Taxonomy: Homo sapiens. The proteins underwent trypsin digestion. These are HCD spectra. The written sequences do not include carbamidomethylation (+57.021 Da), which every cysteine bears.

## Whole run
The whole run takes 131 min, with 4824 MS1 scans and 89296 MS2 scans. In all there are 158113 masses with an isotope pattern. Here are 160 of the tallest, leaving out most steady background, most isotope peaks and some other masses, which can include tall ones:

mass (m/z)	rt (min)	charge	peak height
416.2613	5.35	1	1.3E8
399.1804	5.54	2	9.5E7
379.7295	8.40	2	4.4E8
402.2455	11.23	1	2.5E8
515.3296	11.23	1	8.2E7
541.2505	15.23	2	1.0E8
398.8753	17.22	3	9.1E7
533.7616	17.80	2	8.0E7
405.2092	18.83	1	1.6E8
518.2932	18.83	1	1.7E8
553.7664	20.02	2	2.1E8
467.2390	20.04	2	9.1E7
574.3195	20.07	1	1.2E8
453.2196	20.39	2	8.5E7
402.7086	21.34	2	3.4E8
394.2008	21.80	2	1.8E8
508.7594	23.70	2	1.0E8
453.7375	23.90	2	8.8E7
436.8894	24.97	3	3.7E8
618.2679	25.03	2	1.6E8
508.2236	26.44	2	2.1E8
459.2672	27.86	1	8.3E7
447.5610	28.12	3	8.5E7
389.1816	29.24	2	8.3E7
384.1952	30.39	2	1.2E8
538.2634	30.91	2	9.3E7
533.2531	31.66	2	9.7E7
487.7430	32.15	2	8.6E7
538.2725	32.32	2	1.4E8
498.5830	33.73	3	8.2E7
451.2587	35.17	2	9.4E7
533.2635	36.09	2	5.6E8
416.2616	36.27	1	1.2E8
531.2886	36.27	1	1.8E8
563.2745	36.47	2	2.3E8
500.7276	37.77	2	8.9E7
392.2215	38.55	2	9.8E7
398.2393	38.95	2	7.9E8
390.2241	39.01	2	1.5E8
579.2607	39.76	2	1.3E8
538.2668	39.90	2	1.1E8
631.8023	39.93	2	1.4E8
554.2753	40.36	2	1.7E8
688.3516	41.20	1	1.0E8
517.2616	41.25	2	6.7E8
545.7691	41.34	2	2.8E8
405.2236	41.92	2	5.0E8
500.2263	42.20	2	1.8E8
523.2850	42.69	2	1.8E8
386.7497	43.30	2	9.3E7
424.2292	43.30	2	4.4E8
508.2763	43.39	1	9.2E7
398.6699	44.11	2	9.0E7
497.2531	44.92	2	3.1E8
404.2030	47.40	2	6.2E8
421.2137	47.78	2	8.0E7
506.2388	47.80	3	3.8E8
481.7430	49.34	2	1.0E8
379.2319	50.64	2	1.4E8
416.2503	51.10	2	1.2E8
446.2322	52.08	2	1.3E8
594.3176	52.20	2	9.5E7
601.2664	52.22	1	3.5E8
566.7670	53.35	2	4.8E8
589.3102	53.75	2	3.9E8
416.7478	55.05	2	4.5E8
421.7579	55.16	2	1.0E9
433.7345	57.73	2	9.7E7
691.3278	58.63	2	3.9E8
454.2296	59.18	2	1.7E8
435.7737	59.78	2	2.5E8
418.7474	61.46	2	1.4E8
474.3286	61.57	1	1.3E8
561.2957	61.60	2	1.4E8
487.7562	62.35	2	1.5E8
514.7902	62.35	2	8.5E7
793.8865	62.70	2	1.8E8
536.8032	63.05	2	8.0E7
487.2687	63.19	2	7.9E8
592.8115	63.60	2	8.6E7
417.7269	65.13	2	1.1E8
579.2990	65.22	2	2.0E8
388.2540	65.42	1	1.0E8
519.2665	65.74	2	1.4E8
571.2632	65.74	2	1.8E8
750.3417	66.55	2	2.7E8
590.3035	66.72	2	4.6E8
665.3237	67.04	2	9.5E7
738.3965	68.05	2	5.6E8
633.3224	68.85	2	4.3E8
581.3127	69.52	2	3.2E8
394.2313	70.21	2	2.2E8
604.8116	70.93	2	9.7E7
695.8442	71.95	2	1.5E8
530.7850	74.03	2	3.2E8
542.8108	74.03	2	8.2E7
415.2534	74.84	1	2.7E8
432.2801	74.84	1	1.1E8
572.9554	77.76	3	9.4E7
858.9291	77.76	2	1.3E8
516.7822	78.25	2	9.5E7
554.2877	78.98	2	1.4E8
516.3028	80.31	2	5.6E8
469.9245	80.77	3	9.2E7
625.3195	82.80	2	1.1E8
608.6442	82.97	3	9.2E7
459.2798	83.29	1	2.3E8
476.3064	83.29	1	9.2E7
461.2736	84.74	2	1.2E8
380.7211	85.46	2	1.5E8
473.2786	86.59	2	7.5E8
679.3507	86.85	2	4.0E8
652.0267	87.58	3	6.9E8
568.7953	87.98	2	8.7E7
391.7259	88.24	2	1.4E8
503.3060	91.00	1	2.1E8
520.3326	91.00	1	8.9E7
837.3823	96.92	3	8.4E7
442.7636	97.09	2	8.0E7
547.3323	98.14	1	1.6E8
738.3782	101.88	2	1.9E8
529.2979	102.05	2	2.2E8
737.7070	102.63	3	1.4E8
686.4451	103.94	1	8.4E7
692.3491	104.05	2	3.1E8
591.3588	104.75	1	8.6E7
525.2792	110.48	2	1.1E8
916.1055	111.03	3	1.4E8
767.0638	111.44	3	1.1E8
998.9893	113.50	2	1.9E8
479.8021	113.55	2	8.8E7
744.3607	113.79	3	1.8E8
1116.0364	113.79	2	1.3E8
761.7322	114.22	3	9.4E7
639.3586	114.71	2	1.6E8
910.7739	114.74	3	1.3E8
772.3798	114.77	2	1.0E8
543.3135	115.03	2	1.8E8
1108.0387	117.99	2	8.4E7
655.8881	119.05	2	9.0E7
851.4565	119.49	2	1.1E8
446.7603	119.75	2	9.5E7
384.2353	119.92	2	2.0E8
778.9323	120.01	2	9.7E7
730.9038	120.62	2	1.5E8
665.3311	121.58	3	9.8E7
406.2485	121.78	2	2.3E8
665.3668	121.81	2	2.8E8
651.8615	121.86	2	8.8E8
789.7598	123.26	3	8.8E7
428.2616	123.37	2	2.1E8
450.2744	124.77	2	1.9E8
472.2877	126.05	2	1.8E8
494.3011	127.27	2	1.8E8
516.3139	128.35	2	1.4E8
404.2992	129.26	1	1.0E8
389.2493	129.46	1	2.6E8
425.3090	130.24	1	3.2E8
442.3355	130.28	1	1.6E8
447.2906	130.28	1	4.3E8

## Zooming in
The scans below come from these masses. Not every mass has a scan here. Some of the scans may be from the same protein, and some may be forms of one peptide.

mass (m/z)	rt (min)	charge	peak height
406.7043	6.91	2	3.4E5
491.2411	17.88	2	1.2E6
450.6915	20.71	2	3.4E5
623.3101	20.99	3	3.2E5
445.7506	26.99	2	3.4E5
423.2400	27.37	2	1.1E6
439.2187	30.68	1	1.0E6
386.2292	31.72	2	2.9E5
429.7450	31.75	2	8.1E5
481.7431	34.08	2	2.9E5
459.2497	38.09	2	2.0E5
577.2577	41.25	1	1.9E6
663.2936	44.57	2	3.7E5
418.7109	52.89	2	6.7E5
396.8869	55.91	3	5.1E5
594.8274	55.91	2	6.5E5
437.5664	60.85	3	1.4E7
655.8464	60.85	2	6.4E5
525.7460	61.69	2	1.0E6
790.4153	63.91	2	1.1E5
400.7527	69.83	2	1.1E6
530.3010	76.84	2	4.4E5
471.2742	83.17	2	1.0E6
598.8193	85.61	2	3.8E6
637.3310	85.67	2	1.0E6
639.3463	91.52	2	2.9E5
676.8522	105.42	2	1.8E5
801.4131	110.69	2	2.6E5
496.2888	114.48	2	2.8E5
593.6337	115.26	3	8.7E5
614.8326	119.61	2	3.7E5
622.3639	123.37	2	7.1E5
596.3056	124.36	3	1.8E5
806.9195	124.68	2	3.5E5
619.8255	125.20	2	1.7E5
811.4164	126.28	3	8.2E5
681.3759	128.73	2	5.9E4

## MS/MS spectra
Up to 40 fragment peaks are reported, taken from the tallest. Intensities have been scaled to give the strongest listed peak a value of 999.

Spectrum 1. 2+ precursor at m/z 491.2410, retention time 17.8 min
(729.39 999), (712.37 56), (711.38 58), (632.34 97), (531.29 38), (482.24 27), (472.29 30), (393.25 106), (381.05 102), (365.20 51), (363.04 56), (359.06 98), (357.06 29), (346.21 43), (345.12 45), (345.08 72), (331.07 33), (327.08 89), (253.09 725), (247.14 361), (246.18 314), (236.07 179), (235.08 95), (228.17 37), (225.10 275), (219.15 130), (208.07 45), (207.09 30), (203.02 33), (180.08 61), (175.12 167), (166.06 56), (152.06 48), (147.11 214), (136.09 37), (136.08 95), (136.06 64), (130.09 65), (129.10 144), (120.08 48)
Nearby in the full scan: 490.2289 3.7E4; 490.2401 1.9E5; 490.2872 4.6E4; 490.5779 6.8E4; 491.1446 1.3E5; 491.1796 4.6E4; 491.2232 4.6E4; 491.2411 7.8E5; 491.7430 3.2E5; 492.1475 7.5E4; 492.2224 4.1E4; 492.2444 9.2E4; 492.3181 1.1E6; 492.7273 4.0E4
Assigned peaks:
  175.12 y1 +R
  531.29 y4 +LNE
  632.34 y5 +T
  729.39 y6 +P
  365.20 y6 2+
  253.09 b2 +DH
  711.38 y6-H2O
  712.37 y6-NH3
  235.08 b2-H2O
  225.10 a2
  482.24 p-H2O 2+
Peptide: DHPTLNER
How sure: 99%
Other candidates: -
Protein: Serine/threonine-protein kinase tousled-like 1 (TLK1, Q9UKI8)

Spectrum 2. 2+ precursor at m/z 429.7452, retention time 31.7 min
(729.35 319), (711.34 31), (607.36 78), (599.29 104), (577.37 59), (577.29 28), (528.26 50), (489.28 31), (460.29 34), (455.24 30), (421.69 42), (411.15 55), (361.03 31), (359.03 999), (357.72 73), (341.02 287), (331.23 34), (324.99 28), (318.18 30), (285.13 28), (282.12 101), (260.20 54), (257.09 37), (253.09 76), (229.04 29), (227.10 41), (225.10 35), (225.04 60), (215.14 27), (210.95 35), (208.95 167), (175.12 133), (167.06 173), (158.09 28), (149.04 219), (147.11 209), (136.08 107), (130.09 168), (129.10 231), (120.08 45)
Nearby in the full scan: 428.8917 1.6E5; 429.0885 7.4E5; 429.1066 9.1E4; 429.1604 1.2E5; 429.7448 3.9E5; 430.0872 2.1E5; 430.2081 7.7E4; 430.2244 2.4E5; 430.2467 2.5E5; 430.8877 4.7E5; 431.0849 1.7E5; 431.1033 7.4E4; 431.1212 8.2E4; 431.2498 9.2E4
Assigned peaks:
  147.11 y1 +K
  260.20 y2 +L
  331.23 y3 +A
  577.37 y5 +FV
  357.72 y6 2+ +H
  282.12 b3 +SGH
  528.26 b5 +FV
  599.29 b6 +A
  129.10 y1-H2O
  130.09 y1-NH3
  318.18 FVA internal
  455.24 HFVA internal
  120.08 imm. F
Peptide: SGHFVALK
How sure: 99%
Other candidates: -
Protein: Cyclin-dependent kinase 4 (CDK4, P11802)

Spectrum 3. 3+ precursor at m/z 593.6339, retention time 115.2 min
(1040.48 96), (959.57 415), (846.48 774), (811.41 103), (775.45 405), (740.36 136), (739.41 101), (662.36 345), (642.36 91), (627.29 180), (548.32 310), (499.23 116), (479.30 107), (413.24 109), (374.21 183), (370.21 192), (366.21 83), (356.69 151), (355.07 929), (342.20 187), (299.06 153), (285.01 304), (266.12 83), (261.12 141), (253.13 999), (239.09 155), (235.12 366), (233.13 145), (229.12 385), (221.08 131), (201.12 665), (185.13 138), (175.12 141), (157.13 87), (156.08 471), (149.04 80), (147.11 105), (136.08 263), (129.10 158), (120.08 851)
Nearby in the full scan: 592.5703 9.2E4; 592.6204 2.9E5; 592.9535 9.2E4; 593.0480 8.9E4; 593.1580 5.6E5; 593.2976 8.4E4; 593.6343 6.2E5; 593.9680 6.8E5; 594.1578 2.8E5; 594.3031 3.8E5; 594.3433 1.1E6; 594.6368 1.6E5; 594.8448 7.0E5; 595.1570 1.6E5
Assigned peaks:
  156.08 y1 +H
  253.13 y2 +P
  366.21 y3 +L
  479.30 y4 +L
  642.36 y5 +Y
  739.41 y6 +P
  370.21 y6 2+
  499.23 b4
  627.29 b5 +Q
  811.41 b7 +LA
  1040.48 b9 +ND
  235.12 y2-H2O
  374.21 PYL internal
  120.08 imm. F
  136.08 imm. Y
Peptide: FDVHQLANDPYLLPH
How sure: 99%
Other candidates: -
Protein: Serine/threonine-protein kinase tousled-like 1 (TLK1, Q9UKI8)

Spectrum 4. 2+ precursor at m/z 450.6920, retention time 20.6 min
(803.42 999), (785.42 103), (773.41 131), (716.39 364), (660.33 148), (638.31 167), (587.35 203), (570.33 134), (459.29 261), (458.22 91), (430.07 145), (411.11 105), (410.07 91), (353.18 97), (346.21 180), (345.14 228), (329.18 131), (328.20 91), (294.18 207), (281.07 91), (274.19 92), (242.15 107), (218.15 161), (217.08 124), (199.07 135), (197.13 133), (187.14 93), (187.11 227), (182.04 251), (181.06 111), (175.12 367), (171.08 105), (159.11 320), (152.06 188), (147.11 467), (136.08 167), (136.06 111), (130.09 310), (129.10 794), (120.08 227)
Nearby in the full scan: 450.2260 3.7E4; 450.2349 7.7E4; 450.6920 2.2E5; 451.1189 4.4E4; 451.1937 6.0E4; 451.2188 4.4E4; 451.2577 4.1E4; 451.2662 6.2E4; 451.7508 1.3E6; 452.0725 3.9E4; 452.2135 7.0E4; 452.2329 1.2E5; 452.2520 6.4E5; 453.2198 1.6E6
Assigned peaks:
  147.11 y1 +K
  294.18 y2 +F
  638.31 y5 +NET
  129.10 y1-H2O
  130.09 y1-NH3
  199.07 b2-CH4SO
  120.08 imm. F
Peptide: DM[+15.9949]NETFK
How sure: 95%
Other candidates: -
Protein: CDK5 and ABL1 enzyme substrate 1 (CABLES1, Q8TDN4)

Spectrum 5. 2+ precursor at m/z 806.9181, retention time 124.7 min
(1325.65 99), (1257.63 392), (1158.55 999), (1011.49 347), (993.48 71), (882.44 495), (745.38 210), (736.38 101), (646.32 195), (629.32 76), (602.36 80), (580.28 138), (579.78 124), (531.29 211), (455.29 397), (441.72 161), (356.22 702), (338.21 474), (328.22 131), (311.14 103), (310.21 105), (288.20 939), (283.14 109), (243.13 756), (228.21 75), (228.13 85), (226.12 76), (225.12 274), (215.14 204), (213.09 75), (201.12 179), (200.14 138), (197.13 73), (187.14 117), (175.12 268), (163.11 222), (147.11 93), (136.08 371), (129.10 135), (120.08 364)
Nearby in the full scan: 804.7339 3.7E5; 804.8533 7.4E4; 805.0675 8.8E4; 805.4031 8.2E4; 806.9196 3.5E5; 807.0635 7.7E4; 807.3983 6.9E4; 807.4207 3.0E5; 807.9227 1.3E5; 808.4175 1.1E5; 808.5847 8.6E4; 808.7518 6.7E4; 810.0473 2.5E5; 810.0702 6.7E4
Assigned peaks:
  175.12 y1 +R
  288.20 y2 +L
  531.29 y4 +QD
  646.32 y5 +D
  745.38 y6 +V
  882.44 y7 +H
  441.72 y7 2+
  1011.49 y8 +E
  1158.55 y9 +F
  579.78 y9 2+
  1257.63 y10 +V
  629.32 y10 2+
  736.38 y12 2+ +TL
  243.13 b2 +[+42.0106]-VT
  356.22 b3 +L
  455.29 b4 +V
  602.36 b5 +F
  1325.65 b11
  993.48 y8-H2O
  225.12 b2-H2O
  338.21 b3-H2O
  215.14 a2
  328.22 a3
  120.08 imm. F
  580.28 y9 2+ 13C
Peptide: [+42.0106]-VTLVFEHVDQDLR
How sure: 90%
Other candidates: -
Protein: Cyclin-dependent kinase 4 (CDK4, P11802)

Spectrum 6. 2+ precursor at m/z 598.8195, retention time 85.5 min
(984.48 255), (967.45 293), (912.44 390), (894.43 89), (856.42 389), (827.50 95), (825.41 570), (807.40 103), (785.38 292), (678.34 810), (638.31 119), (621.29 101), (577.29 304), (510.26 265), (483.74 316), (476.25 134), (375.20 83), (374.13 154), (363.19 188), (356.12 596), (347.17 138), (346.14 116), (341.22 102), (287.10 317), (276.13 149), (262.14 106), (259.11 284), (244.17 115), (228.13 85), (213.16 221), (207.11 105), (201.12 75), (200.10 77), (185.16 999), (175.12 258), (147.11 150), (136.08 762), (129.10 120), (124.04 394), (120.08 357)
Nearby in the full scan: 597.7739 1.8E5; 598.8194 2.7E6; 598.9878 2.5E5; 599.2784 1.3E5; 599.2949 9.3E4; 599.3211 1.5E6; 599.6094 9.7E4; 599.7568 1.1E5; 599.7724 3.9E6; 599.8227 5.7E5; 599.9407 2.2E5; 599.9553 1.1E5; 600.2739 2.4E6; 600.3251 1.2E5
Assigned peaks:
  147.11 y1 +K
  262.14 y2 +D
  363.19 y3 +T
  510.26 y4 +F
  638.31 y5 +Q
  785.38 y6 +F
  856.42 y7 +A
  984.48 y8 +Q
  213.16 b2 +LV
  341.22 b3 +Q
  129.10 y1-H2O
  621.29 y5-NH3
  967.45 y8-NH3
  483.74 y8-H2O 2+
  185.16 a2
  347.17 QAF internal
  120.08 imm. F
Peptide: LVQAFQFTDK
How sure: 99%
Other candidates: -
Protein: Peroxiredoxin-1 (PRDX1, Q06830)

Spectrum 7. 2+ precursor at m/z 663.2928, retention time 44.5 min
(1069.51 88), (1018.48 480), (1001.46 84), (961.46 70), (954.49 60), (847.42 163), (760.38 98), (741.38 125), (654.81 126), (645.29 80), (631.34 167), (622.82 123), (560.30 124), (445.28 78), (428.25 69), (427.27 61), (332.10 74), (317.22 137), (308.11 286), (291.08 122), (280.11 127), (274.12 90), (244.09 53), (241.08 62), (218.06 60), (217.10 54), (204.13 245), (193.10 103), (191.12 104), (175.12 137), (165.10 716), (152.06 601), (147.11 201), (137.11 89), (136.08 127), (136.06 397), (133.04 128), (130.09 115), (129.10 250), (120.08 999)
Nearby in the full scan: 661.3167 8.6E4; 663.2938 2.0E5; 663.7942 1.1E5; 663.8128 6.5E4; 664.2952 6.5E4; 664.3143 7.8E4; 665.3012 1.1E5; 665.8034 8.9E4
Assigned peaks:
  147.11 y1 +K
  204.13 y2 +G
  317.22 y3 +L
  445.28 y4 +Q
  560.30 y5 +D
  631.34 y6 +A
  760.38 y7 +E
  847.42 y8 +S
  961.46 y9 +N
  1018.48 y10 +G
  308.11 b2 +FC
  129.10 y1-H2O
  130.09 y1-NH3
  427.27 y4-H2O
  428.25 y4-NH3
  1001.46 y10-NH3
  280.11 a2
  218.06 CG internal
  244.09 DQ internal
  332.10 CGN internal
  120.08 imm. F
  133.04 imm. C(cam)
Peptide: FCGNSEADQLGK
How sure: 99%
Other candidates: -
Protein: Cyclin-dependent kinase 4 (CDK4, P11802)

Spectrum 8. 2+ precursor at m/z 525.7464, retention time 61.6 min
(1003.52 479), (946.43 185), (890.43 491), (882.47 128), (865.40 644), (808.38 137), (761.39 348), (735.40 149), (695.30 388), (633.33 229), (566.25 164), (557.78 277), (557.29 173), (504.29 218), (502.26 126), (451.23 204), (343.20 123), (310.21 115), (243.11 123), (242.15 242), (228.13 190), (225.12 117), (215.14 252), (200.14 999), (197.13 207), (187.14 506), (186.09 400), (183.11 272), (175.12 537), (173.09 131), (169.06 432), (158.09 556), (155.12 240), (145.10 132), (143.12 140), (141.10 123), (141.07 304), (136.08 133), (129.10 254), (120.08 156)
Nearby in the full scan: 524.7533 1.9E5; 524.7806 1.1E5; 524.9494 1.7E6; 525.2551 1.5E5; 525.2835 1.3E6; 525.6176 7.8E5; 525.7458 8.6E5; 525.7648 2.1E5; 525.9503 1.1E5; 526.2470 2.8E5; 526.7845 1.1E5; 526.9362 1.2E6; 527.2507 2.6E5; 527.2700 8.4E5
Assigned peaks:
  175.12 y1 +R
  451.23 y3 +FE
  695.30 y5 +ED
  808.38 y6 +L
  865.40 y7 +G
  186.09 b2 +NA
  243.11 b3 +G
  169.06 b2-NH3
  158.09 a2
  242.15 AGL internal
  120.08 imm. F
Peptide: NAGLEDFER
How sure: 99%
Other candidates: -
Protein: cAMP-dependent protein kinase catalytic subunit beta (PRKACB, P22694)

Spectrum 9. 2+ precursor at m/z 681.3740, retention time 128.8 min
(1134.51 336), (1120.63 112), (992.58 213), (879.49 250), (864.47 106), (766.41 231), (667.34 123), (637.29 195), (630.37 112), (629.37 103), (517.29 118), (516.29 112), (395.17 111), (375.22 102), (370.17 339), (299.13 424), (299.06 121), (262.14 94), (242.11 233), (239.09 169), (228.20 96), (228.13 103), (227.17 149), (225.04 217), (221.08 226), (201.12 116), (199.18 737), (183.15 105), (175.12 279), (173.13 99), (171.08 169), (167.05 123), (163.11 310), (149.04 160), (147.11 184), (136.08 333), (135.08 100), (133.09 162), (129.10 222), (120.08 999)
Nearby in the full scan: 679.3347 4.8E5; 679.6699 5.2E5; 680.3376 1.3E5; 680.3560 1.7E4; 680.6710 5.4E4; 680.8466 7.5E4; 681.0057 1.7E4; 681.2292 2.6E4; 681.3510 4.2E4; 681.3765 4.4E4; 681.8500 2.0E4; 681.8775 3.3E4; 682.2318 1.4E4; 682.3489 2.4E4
Assigned peaks:
  175.12 y1 +R
  667.34 y5
  766.41 y6 +V
  879.49 y7 +L
  992.58 y8 +L
  1120.63 y10 +GA
  171.08 b2 +[+42.0106]-GA
  242.11 b3 +A
  299.13 b4 +G
  370.17 b5 +A
  136.08 imm. Y
Peptide: [+42.0106]-GAAGALLVYDITR
How sure: 90%
Other candidates: -
Protein: Ras-related protein Rab-2A (RAB2A, P61019) (or a close relative)

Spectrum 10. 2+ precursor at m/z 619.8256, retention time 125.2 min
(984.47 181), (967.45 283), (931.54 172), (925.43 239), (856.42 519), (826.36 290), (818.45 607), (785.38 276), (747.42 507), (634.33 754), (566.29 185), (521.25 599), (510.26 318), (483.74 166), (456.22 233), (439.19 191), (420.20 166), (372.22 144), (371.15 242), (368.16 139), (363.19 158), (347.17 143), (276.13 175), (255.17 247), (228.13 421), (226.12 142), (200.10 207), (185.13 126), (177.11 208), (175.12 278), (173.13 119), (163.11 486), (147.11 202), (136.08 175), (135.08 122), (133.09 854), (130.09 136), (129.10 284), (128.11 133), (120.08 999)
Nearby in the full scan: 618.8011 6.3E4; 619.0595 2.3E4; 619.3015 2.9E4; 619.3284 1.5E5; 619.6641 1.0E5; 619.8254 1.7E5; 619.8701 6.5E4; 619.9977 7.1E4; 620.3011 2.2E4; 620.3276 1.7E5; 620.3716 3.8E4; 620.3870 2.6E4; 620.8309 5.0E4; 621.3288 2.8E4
Relative to scan 6, this peptide measures about 42.01 Da heavier. Shared peaks include that scan's y1, y3, y4, y6, y7 and y8. Shifted by that mass: scan 6's b2 to 255.17.
Assigned peaks:
  147.11 y1 +K
  363.19 y3 +TD
  510.26 y4 +F
  785.38 y6 +FQ
  856.42 y7 +A
  984.47 y8 +Q
  255.17 b2 +[+42.0106]-LV
  129.10 y1-H2O
  130.09 y1-NH3
  420.20 y7-NH3 2+
  967.45 y8-NH3
  483.74 y8-H2O 2+
  128.11 a1
  347.17 QAF internal
  120.08 imm. F
Peptide: [+42.0106]-LVQAFQFTDK
How sure: 75%
Other candidates: -
Protein: Peroxiredoxin-1 (PRDX1, Q06830), if the peptide is right

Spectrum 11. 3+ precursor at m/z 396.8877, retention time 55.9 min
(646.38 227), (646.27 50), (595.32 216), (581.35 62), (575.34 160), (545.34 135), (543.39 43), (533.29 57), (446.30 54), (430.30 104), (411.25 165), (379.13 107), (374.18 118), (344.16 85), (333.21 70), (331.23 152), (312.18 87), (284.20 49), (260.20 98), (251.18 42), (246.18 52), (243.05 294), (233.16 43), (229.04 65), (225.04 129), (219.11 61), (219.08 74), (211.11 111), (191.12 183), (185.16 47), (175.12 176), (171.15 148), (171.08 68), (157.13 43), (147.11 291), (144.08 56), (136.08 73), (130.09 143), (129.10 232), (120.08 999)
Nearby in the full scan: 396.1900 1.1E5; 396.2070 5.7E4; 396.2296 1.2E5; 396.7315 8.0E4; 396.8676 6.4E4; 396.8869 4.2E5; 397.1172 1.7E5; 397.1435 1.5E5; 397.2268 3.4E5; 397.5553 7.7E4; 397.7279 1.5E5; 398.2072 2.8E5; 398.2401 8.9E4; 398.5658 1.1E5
Assigned peaks:
  147.11 y1 +K
  260.20 y2 +L
  331.23 y3 +A
  430.30 y4 +V
  543.39 y5 +L
  646.27 b6
  129.10 y1-H2O
  130.09 y1-NH3
  171.08 b3-H2O 2+
Peptide: DKDTGELVALK
How sure: 99%
Other candidates: -
Protein: Cyclin-dependent kinase 12 (CDK12, Q9NYV4)

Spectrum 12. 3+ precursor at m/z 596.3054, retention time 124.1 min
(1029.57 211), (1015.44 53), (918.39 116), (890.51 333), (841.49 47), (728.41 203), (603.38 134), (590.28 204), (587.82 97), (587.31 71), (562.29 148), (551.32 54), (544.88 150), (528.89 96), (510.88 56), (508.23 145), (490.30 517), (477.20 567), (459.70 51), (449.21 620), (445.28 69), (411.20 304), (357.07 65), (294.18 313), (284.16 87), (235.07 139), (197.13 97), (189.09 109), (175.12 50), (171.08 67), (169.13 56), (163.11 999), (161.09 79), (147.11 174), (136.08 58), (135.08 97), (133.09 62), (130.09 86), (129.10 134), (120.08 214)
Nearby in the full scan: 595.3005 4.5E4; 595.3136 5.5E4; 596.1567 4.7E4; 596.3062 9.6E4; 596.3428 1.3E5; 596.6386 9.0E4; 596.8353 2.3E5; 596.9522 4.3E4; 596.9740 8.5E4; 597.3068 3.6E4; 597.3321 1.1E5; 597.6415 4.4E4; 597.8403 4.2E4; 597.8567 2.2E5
Assigned peaks:
  175.12 y1 +R
  918.39 y7
  459.70 y7 2+
  1015.44 y8 +P
  508.23 y8 2+
  120.08 imm. F
Peptide: IFDLIGLPPEDDW[+3.9949]PR
How sure: 35%
Other candidates: -
Protein: Cyclin-dependent kinase 4 (CDK4, P11802), if the peptide is right

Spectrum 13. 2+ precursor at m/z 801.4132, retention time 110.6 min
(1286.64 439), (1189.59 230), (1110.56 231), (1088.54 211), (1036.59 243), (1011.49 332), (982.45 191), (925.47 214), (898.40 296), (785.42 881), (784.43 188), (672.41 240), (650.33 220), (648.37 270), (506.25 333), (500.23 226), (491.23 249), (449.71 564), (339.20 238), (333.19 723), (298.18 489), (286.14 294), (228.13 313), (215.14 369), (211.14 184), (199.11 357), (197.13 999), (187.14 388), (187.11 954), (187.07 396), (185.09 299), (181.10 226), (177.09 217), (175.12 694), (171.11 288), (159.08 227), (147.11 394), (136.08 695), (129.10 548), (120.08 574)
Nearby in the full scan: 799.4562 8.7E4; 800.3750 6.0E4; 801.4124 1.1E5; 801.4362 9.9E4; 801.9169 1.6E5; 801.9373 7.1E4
Assigned peaks: no ion series assigned
Peptide: not identified

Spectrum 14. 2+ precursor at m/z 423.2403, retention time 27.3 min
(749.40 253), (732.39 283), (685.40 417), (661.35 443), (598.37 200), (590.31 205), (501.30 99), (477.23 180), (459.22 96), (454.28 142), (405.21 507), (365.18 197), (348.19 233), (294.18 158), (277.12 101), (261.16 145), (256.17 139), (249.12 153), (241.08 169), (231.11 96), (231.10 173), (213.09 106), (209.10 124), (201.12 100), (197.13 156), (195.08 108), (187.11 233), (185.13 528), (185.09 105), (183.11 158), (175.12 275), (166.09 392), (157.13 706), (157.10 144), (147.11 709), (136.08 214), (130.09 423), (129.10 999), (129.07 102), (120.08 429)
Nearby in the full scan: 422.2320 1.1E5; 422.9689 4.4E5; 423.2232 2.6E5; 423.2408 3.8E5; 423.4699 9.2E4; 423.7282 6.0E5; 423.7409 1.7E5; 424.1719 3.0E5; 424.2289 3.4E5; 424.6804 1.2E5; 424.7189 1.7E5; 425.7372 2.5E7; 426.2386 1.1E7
Assigned peaks:
  147.11 y1 +K
  261.16 y2 +N
  348.19 y3 +S
  477.23 y4 +E
  590.31 y5 +L
  661.35 y6 +A
  732.39 y7 +A
  185.13 b2 +LA
  256.17 b3 +A
  129.10 y1-H2O
  130.09 y1-NH3
  459.22 y4-H2O
  157.13 a2
Peptide: LAALESNK
How sure: 99%
Other candidates: -
Protein: Serine/threonine-protein kinase tousled-like 1 (TLK1, Q9UKI8)

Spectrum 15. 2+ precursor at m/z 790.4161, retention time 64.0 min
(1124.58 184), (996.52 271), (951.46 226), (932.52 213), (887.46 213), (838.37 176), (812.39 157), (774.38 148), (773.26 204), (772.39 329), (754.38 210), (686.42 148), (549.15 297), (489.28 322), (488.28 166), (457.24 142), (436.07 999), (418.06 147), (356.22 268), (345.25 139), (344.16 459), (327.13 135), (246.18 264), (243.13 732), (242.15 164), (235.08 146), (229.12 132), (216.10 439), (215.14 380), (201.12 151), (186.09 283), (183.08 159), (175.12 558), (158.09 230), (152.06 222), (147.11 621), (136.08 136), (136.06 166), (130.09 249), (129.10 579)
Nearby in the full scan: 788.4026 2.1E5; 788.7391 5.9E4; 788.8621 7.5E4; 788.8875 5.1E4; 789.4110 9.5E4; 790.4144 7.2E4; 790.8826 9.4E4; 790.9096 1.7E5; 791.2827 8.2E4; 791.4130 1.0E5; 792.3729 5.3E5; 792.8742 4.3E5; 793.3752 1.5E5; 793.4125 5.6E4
Assigned peaks: no ion series assigned
Peptide: no reliable match

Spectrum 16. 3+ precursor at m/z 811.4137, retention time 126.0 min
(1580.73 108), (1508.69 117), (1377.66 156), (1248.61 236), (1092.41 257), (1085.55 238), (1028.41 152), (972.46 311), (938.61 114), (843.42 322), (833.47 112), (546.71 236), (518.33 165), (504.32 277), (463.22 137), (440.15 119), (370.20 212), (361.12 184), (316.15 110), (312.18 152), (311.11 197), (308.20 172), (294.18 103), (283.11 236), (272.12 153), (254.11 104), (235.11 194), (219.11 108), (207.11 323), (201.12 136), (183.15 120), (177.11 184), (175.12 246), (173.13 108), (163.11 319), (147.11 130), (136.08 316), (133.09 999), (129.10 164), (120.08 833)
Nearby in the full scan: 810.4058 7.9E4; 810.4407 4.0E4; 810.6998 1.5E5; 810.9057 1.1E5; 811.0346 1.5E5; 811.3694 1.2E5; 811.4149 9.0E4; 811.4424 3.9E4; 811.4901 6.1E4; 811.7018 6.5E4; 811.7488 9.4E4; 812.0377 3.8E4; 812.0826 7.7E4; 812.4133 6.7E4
Assigned peaks:
  147.11 y1 +K
  1092.41 y10
  546.71 y10 2+
  129.10 y1-H2O
  1028.41 y10-CH4SO
  272.12 b3-H2O
Peptide: TSTLPPLPLPPLLPGDDDM[+15.9949]DSPK
How sure: 60%
Other candidates: -
Protein: Cyclin-dependent kinase 12 (CDK12, Q9NYV4), if the peptide is right
Apparently also in the isolation window: FSLDVCEAMEYLEGNNFVHR, charge 3, m/z 810.70; its peaks: y1 175.12, b2 235.11, y2 312.18, b4 463.22, y7 843.42, y8 972.46, y9 1085.55, y10 1248.61, y11 1377.66, y12 1508.69

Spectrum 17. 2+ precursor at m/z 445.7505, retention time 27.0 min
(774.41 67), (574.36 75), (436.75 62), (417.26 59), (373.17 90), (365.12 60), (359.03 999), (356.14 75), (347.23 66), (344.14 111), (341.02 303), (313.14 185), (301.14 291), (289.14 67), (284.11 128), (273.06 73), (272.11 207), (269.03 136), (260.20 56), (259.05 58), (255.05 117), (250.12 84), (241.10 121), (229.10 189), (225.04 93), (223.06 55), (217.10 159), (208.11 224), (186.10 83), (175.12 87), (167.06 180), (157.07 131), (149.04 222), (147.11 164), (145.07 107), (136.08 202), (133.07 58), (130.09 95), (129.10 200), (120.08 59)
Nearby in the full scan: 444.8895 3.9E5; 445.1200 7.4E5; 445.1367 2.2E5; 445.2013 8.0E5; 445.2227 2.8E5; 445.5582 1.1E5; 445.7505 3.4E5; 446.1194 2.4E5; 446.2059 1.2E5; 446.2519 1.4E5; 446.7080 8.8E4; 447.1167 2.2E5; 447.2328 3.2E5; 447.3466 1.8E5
Assigned peaks:
  147.11 y1 +K
  260.20 y2 +L
  347.23 y3 +S
  574.36 y6 +GAV
  129.10 y1-H2O
  130.09 y1-NH3
  436.75 p-H2O 2+
Peptide: QSTGAVSLK
How sure: 90%
Other candidates: -
Protein: CDK5 and ABL1 enzyme substrate 1 (CABLES1, Q8TDN4)

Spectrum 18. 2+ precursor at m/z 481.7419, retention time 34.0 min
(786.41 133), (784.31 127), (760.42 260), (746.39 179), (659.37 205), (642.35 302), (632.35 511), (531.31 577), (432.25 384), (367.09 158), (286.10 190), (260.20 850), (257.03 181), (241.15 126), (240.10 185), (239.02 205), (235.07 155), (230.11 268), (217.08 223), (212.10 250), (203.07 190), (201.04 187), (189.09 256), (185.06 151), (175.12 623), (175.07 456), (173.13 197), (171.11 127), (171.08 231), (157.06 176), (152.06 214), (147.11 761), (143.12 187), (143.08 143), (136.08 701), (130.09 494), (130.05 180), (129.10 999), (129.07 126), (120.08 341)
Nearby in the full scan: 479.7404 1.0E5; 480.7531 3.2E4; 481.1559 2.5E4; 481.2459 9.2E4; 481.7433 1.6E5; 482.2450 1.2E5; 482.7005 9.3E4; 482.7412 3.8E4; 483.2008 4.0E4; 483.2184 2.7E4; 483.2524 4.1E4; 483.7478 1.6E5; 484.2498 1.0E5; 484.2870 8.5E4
Assigned peaks:
  147.11 y1 +K
  260.20 y2 +L
  432.25 y4 +GD
  531.31 y5 +V
  659.37 y6 +Q
  760.42 y7 +T
  203.07 b2 +DS
  129.10 y1-H2O
  130.09 y1-NH3
  642.35 y6-NH3
  185.06 b2-H2O
  286.10 b3-H2O
  175.07 a2
Peptide: DSTQVGDLK
How sure: 99%
Other candidates: -
Protein: CDK5 and ABL1 enzyme substrate 1 (CABLES1, Q8TDN4)

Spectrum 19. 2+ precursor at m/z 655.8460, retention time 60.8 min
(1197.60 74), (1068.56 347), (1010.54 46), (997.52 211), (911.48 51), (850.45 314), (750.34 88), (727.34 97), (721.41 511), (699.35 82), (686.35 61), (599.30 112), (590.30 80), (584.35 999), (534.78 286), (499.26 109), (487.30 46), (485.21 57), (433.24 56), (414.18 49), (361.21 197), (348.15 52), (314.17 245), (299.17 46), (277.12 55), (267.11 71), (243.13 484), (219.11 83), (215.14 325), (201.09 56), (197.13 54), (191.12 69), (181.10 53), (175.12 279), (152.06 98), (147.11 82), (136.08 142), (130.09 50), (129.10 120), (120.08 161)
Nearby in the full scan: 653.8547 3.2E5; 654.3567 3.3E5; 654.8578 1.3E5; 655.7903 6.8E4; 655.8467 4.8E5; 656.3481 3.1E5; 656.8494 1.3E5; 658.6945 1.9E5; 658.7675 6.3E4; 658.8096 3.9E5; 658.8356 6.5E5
Assigned peaks:
  175.12 y1 +R
  487.30 y4 +NVV
  584.35 y5 +P
  721.41 y6 +H
  361.21 y6 2+
  850.45 y7 +E
  997.52 y8 +F
  499.26 y8 2+
  1068.56 y9 +A
  534.78 y9 2+
  1197.60 y10 +E
  599.30 y10 2+
  243.13 b2 +LE
  314.17 b3 +A
  727.34 b6 +FEH
  590.30 y10-H2O 2+
  215.14 a2
  699.35 a6
  191.12 AF-CO internal
  201.09 EA internal
  219.11 AF internal
  267.11 EH internal
  277.12 FE internal
  348.15 EAF internal
  414.18 FEH internal
  485.21 AFEH internal
  120.08 imm. F
Peptide: LEAFEHPNVVR
How sure: 99%
Other candidates: -
Protein: Cyclin-dependent kinase 4 (CDK4, P11802)

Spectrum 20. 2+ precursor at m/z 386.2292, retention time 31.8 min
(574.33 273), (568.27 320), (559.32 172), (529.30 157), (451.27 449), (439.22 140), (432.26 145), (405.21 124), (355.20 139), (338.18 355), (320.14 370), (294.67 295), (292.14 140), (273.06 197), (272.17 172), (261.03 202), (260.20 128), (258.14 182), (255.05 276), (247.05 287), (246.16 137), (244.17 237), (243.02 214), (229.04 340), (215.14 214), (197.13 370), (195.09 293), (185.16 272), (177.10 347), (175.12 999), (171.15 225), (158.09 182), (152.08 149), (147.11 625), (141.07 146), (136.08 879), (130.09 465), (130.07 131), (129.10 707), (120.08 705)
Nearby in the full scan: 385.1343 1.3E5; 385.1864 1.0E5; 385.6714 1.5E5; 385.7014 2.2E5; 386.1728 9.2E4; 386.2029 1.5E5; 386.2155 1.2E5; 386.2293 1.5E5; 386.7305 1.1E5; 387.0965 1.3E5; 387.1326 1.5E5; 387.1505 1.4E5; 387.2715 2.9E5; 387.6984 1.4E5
Relative to scan 2, the neutral mass is about 87.03 Da lighter. The two peak together, so the shorter may have broken off the longer in the ion source. Shared peaks include that scan's y1 and y2. Moved by the same mass: scan 2's b3 to 195.09 (b2 here).
Assigned peaks:
  147.11 y1 +K
  260.20 y2 +L
  195.09 b2 +GH
  129.10 y1-H2O
  130.09 y1-NH3
  120.08 imm. F
Peptide: GHFVALK
How sure: 85%
Other candidates: -
Protein: Cyclin-dependent kinase 4 (CDK4, P11802)

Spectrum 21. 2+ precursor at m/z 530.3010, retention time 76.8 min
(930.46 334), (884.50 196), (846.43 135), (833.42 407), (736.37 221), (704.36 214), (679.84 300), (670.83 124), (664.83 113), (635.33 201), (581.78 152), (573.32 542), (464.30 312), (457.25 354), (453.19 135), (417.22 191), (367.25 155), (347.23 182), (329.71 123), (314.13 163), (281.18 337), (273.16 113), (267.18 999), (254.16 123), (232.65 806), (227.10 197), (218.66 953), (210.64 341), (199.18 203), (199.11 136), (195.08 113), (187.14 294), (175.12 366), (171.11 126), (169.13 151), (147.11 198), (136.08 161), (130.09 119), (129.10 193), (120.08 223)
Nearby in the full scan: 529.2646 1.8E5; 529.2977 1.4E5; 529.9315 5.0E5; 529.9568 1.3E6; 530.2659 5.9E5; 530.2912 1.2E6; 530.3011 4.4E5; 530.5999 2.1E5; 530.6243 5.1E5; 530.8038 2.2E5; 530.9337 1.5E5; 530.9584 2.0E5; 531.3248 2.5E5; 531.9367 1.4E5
Assigned peaks:
  175.12 y1 +R
  635.33 y6
  736.37 y7 +T
  833.42 y8 +P
  417.22 y8 2+
  199.18 a2
  120.08 imm. F
Peptide: LLPTNAFGAR
How sure: 85%
Other candidates: -
Protein: CDK5 and ABL1 enzyme substrate 1 (CABLES1, Q8TDN4)

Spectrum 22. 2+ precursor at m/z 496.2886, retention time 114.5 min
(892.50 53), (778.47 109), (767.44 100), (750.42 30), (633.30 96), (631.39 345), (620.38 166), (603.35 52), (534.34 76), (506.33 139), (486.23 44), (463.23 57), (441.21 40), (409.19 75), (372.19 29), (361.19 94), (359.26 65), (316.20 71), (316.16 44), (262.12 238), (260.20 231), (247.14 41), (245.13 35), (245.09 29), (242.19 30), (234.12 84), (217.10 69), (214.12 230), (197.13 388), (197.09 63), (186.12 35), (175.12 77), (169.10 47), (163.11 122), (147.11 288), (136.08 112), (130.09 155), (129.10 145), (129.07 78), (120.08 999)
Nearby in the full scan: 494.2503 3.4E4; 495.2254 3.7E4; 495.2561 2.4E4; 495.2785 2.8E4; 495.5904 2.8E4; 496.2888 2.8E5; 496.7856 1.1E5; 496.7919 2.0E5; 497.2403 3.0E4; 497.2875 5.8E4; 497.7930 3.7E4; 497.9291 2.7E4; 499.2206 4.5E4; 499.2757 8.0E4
Assigned peaks:
  175.12 y1 +R
  534.34 y4 +FLV
  631.39 y5 +P
  316.20 y5 2+
  778.47 y6 +F
  892.50 y7 +N
  214.12 b2 +VN
  361.19 b3 +F
  197.09 b2-NH3
  441.21 b4-NH3
  186.12 a2
  234.12 NF-CO internal
  245.13 FP internal
  262.12 NF internal
  120.08 imm. F
Peptide: VNFPFLVR
How sure: 99%
Other candidates: -
Protein: cAMP-dependent protein kinase catalytic subunit beta (PRKACB, P22694)

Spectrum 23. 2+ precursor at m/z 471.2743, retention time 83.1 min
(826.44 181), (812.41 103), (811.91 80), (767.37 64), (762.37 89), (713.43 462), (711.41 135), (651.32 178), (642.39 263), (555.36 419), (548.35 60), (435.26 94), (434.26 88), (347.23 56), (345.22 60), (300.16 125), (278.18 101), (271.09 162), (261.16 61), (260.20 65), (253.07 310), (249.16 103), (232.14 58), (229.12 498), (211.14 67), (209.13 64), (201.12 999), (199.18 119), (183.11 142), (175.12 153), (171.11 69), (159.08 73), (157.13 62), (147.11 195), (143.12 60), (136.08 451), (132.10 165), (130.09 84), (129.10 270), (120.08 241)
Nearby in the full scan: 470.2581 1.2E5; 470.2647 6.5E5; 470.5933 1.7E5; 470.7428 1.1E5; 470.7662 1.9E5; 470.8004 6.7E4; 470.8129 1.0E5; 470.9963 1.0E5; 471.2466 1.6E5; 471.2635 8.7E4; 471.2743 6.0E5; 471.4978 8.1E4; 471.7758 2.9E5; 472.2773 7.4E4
Assigned peaks:
  175.12 y1 +R
  232.14 y2 +G
  345.22 y3 +I
  555.36 y5 +PL
  278.18 y5 2+
  642.39 y6 +S
  713.43 y7 +A
  229.12 b2 +DL
  300.16 b3 +A
  201.12 a2
  143.12 IG-CO internal
  159.08 AS internal
  171.11 IG internal
  211.14 PL internal
Peptide: DLASPLIGR
How sure: 99%
Other candidates: -
Protein: G2/mitotic-specific cyclin-B2 (CCNB2, O95067)

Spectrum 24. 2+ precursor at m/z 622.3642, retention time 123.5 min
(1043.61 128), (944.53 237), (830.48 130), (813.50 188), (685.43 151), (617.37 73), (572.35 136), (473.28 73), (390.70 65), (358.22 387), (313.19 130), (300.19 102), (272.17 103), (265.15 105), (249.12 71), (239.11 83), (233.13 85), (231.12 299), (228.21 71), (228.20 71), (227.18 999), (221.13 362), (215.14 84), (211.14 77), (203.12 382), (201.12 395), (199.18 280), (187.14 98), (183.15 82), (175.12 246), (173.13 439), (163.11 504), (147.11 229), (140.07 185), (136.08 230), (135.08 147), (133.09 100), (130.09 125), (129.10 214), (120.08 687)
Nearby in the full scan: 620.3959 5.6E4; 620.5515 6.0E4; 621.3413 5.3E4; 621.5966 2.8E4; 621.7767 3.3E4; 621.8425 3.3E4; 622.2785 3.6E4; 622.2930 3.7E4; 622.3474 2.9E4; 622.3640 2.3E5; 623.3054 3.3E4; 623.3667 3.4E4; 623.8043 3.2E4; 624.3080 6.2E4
Assigned peaks:
  175.12 y1 +R
  473.28 y4 +NAL
  572.35 y5 +V
  685.43 y6 +I
  813.50 y7 +Q
  944.53 y8 +M
  1043.61 y9 +V
  201.12 b2 +SI
  300.19 b3 +V
  173.13 a2
Peptide: SIVMQIVNALR
How sure: 99%
Other candidates: -
Protein: Serine/threonine-protein kinase tousled-like 1 (TLK1, Q9UKI8)

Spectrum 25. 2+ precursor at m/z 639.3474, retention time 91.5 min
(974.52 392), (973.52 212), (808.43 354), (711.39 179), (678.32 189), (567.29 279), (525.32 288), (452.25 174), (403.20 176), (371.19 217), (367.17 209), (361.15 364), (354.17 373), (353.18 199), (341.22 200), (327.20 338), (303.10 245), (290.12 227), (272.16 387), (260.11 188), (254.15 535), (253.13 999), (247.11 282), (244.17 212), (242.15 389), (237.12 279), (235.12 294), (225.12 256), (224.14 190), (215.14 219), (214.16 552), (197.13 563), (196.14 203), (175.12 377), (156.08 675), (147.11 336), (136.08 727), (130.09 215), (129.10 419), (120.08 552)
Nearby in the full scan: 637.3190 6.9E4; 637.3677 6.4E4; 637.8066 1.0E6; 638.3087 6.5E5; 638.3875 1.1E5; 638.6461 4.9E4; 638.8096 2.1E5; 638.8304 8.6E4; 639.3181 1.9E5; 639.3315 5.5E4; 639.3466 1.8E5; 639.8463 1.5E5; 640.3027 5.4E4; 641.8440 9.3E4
Assigned peaks:
  156.08 y1 +H
  253.13 y2 +P
  367.17 y3 +N
  567.29 y5 +SI
  808.43 y7 +LQ
  242.15 b2 +QL
  371.19 b3 +E
  235.12 y2-H2O
  678.32 y6-NH3
  224.14 b2-H2O
  225.12 b2-NH3
  353.18 b3-H2O
  354.17 b3-NH3
  452.25 b4-H2O
  214.16 a2
  341.22 VLQ internal
Peptide: QLEVLQSINPH
How sure: 99%
Other candidates: -
Protein: G2/mitotic-specific cyclin-B2 (CCNB2, O95067)

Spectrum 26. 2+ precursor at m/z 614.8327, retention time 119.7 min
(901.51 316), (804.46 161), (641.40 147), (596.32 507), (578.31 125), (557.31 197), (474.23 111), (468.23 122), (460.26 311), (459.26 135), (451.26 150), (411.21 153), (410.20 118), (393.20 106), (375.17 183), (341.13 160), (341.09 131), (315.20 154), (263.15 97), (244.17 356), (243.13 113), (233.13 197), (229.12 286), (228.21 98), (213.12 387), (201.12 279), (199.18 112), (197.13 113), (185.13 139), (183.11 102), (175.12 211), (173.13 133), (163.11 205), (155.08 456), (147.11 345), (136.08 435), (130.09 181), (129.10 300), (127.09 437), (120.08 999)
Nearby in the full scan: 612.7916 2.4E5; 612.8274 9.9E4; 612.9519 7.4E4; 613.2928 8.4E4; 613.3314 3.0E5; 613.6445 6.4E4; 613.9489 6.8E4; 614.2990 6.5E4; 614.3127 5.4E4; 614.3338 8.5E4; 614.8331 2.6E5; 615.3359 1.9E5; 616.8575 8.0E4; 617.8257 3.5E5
Assigned peaks:
  147.11 y1 +K
  244.17 y2 +P
  315.20 y3 +A
  641.40 y6 +NVL
  804.46 y7 +Y
  901.51 y8 +P
  451.26 y8 2+
  213.12 b2 +[+42.0106]-GL
  129.10 y1-H2O
  130.09 y1-NH3
  185.13 a2
  375.17 PYN internal
  474.23 PYNV internal
  136.08 imm. Y
Peptide: [+42.0106]-GLDPYNVLAPK
How sure: 70%
Other candidates: -
Protein: Cytochrome c oxidase subunit 5B, mitochondrial (COX5B, P10606), if the peptide is right

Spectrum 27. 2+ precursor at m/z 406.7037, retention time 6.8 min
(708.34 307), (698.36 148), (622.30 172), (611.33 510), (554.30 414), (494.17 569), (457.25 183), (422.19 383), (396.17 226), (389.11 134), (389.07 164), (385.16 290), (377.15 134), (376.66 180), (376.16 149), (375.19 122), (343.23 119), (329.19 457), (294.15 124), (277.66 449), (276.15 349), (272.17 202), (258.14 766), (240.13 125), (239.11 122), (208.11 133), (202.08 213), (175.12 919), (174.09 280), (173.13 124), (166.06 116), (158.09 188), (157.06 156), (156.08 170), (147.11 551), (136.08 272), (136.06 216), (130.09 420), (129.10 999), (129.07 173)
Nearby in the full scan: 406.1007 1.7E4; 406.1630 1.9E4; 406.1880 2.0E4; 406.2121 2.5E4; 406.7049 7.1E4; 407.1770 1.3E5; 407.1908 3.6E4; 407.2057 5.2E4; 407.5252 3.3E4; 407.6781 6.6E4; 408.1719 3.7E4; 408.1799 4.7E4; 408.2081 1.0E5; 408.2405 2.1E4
Assigned peaks:
  175.12 y1 +R
  272.17 y2 +P
  329.19 y3 +G
  457.25 y4 +Q
  554.30 y5 +P
  277.66 y5 2+
  611.33 y6 +G
  698.36 y7 +S
  202.08 b2 +NS
  158.09 y1-NH3
  174.09 a2
Peptide: NSGPQGPR
How sure: 99%
Other candidates: -
Protein: Cyclin-dependent kinase 12 (CDK12, Q9NYV4)

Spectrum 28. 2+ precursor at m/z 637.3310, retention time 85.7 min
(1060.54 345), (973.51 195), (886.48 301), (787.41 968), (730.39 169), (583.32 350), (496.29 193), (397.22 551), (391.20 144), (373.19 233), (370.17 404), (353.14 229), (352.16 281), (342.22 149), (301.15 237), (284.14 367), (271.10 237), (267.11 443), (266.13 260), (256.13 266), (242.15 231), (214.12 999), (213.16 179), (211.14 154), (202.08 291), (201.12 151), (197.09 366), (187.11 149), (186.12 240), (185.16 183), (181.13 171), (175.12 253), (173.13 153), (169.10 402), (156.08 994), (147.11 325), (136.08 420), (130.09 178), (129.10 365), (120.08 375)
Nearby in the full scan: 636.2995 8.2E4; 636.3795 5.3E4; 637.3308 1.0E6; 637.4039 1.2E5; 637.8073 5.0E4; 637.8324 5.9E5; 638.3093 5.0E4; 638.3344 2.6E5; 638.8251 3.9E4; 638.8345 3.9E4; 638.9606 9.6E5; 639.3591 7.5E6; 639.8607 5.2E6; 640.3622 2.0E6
Assigned peaks:
  156.08 y1 +H
  284.14 y2 +Q
  397.22 y3 +L
  496.29 y4 +V
  583.32 y5 +S
  730.39 y6 +F
  787.41 y7 +G
  886.48 y8 +V
  973.51 y9 +S
  1060.54 y10 +S
  214.12 b2 +VN
  301.15 b3 +S
  266.13 y2-H2O
  267.11 y2-NH3
  197.09 b2-NH3
  370.17 b4-H2O
  186.12 a2
  169.10 SV-H2O internal
  185.16 VL-CO internal
  187.11 SV internal
  202.08 NS internal
  213.16 VL internal
  242.15 LQ internal
  391.20 SVGF internal
  120.08 imm. F
Peptide: VNSSVGFSVLQH
How sure: 99%
Other candidates: -
Protein: Isoform 2 of Nucleolysin TIAR (TIAL1, Q01085-2)

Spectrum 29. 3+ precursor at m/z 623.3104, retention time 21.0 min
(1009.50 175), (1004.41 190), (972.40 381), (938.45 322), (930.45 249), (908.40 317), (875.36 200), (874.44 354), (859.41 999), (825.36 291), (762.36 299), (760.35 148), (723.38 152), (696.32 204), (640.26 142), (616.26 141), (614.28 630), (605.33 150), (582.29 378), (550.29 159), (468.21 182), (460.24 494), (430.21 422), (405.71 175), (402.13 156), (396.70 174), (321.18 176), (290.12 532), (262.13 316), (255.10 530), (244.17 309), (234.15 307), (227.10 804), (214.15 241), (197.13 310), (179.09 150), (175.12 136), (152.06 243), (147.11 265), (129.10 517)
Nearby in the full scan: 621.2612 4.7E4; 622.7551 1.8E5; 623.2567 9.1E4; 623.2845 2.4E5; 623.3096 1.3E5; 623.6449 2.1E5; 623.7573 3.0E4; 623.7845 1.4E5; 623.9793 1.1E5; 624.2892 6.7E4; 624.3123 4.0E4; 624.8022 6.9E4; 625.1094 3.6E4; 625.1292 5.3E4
Assigned peaks:
  147.11 y1 +K
  244.17 y2 +P
  460.24 y4 +SE
  762.36 y7 +STN
  859.41 y8 +P
  430.21 y8 2+
  930.45 y9 +A
  723.38 b7
  405.71 b8 2+ +S
  1009.50 b10 +QA
  129.10 y1-H2O
  396.70 b8-H2O 2+
  616.26 PSTNSE internal
Peptide: KPPTANNSQAPSTNSEPK
How sure: 90%
Other candidates: -
Protein: Serine/threonine-protein kinase tousled-like 1 (TLK1, Q9UKI8)

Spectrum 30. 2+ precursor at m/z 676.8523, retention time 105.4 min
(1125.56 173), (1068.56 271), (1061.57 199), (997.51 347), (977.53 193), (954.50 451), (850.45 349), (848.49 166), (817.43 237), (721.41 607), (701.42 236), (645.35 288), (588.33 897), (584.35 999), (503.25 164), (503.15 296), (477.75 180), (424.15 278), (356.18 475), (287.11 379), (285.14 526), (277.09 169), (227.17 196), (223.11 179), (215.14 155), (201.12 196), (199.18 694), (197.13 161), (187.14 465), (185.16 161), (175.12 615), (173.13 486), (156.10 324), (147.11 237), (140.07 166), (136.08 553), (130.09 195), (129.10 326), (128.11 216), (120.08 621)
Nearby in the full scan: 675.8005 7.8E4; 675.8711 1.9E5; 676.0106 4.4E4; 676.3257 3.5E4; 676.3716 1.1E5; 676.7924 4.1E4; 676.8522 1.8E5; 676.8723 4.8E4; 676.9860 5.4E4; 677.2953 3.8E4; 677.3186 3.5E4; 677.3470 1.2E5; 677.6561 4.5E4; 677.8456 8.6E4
Against scan 19, the neutral mass is about 42.01 Da heavier. The peaks in common include scan 19's y1, y5, y6, y7, y8 and y9. Moved by the same mass: that scan's b2 to 285.14, b3 to 356.18.
Assigned peaks:
  175.12 y1 +R
  584.35 y5
  721.41 y6 +H
  850.45 y7 +E
  997.51 y8 +F
  1068.56 y9 +A
  156.10 b1 +[+42.0106]-L
  285.14 b2 +E
  356.18 b3 +A
  503.25 b4 +F
  128.11 a1
  120.08 imm. F
Peptide: [+42.0106]-LEAFEHPNVVR
How sure: 90%
Other candidates: -
Protein: Cyclin-dependent kinase 4 (CDK4, P11802)

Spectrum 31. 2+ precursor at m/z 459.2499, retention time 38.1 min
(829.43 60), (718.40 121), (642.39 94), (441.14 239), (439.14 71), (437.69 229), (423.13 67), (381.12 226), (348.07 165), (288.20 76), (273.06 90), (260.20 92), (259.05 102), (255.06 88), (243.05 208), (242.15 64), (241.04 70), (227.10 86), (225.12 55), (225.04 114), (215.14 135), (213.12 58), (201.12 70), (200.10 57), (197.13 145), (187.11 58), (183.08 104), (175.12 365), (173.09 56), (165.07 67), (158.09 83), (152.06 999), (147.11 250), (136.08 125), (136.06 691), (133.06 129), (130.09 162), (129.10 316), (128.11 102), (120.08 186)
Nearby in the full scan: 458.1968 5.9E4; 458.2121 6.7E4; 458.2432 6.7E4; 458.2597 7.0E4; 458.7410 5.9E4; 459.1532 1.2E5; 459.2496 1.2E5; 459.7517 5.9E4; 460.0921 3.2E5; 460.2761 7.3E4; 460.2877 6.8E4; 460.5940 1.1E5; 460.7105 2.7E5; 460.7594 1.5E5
Assigned peaks:
  147.11 y1 +K
  260.20 y2 +L
  718.40 y6
  200.10 b2 +AQ
  129.10 y1-H2O
  130.09 y1-NH3
  829.43 y7-NH3
  183.08 b2-NH3
Peptide: AQDIETLK
How sure: 90%
Other candidates: -
Protein: Transcription elongation factor SPT6 (SUPT6H, Q7KZ85)

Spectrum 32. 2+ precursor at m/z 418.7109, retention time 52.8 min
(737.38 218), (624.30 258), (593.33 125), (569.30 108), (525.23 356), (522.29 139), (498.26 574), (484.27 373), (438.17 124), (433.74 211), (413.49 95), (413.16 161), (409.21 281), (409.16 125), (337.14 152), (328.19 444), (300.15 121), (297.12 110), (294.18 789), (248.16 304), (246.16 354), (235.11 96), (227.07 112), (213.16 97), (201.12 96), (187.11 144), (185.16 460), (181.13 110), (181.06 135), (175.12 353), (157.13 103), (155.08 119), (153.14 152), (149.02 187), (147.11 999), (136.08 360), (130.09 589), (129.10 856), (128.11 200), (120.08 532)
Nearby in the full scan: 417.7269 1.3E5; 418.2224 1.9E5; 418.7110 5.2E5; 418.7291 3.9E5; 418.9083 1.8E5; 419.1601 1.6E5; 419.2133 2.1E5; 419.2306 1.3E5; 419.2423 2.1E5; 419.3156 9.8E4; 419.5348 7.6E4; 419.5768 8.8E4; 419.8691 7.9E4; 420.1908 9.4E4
Assigned peaks:
  147.11 y1 +K
  294.18 y2 +F
  409.21 y3 +D
  522.29 y4 +L
  593.33 y5 +A
  129.10 y1-H2O
  130.09 y1-NH3
  227.07 b2-NH3
  297.12 b3-H2O
  525.23 b5-H2O
  300.15 DAL internal
  120.08 imm. F
Peptide: QDALDFK
How sure: 99%
Other candidates: -
Protein: Cyclin-dependent kinase 12 (CDK12, Q9NYV4)

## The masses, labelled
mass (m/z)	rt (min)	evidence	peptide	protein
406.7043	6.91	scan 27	NSGPQGPR	CDK12
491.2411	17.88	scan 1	DHPTLNER	TLK1
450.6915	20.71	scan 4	DM[+15.9949]NETFK	CABLES1
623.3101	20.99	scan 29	KPPTANNSQAPSTNSEPK	TLK1
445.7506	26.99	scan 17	QSTGAVSLK	CABLES1
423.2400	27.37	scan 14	LAALESNK	TLK1
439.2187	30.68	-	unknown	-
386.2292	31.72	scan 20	GHFVALK	CDK4
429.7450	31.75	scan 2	SGHFVALK	CDK4
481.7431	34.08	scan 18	DSTQVGDLK	CABLES1
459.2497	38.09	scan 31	AQDIETLK	SUPT6H
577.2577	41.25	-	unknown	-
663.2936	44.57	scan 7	FCGNSEADQLGK	CDK4
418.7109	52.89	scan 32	QDALDFK	CDK12
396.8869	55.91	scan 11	DKDTGELVALK	CDK12
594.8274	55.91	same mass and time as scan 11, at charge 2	DKDTGELVALK	CDK12
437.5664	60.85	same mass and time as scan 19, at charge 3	LEAFEHPNVVR	CDK4
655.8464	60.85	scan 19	LEAFEHPNVVR	CDK4
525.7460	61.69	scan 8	NAGLEDFER	PRKACB
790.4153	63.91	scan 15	unknown	-
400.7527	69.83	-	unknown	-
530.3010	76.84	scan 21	LLPTNAFGAR	CABLES1
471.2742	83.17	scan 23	DLASPLIGR	CCNB2
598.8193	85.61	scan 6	LVQAFQFTDK	PRDX1
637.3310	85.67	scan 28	VNSSVGFSVLQH	TIAL1
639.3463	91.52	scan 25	QLEVLQSINPH	CCNB2
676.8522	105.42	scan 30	[+42.0106]-LEAFEHPNVVR	CDK4
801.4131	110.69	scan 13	unknown	-
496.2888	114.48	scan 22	VNFPFLVR	PRKACB
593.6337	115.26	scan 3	FDVHQLANDPYLLPH	TLK1
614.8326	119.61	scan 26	[+42.0106]-GLDPYNVLAPK (uncertain)	COX5B, if the peptide is right
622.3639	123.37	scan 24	SIVMQIVNALR	TLK1
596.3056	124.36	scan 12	IFDLIGLPPEDDW[+3.9949]PR (only a guess)	CDK4, if the peptide is right
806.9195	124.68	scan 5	[+42.0106]-VTLVFEHVDQDLR	CDK4
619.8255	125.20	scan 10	[+42.0106]-LVQAFQFTDK (uncertain)	PRDX1, if the peptide is right
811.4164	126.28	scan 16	TSTLPPLPLPPLLPGDDDM[+15.9949]DSPK (uncertain)	CDK12, if the peptide is right
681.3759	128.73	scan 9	[+42.0106]-GAAGALLVYDITR	RAB2A (or a close relative)

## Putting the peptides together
- Scans 1, 3, 14, 24 and 29: 5 peptides of Serine/threonine-protein kinase tousled-like 1 (TLK1, Q9UKI8). These scans cover residues 221-228, 350-367, 448-455, 563-573 and 723-737 of its 766 residues.
- Scans 2, 5, 7, 19, 20 and 30: 5 peptides of Cyclin-dependent kinase 4 (CDK4, P11802). These scans cover residues 28-35, 63-73, 89-101 and 214-225 of its 303 residues. Scan 12 may belong here too.
- Scans 4, 17, 18 and 21: 4 peptides of CDK5 and ABL1 enzyme substrate 1 (CABLES1, Q8TDN4). These scans cover residues 358-366, 372-380, 403-412 and 497-503 of its 633 residues.
- Scans 8 and 22: 2 peptides of cAMP-dependent protein kinase catalytic subunit beta (PRKACB, P22694). These scans cover residues 38-46 and 99-106 of its 351 residues.
- Scans 11, 27 and 32: 3 peptides of Cyclin-dependent kinase 12 (CDK12, Q9NYV4). These scans cover residues 746-756, 797-803 and 1235-1242 of its 1490 residues. Scan 16 may belong here too.
- Scans 23 and 25: 2 peptides of G2/mitotic-specific cyclin-B2 (CCNB2, O95067). These scans cover residues 144-154 and 389-397 of its 398 residues.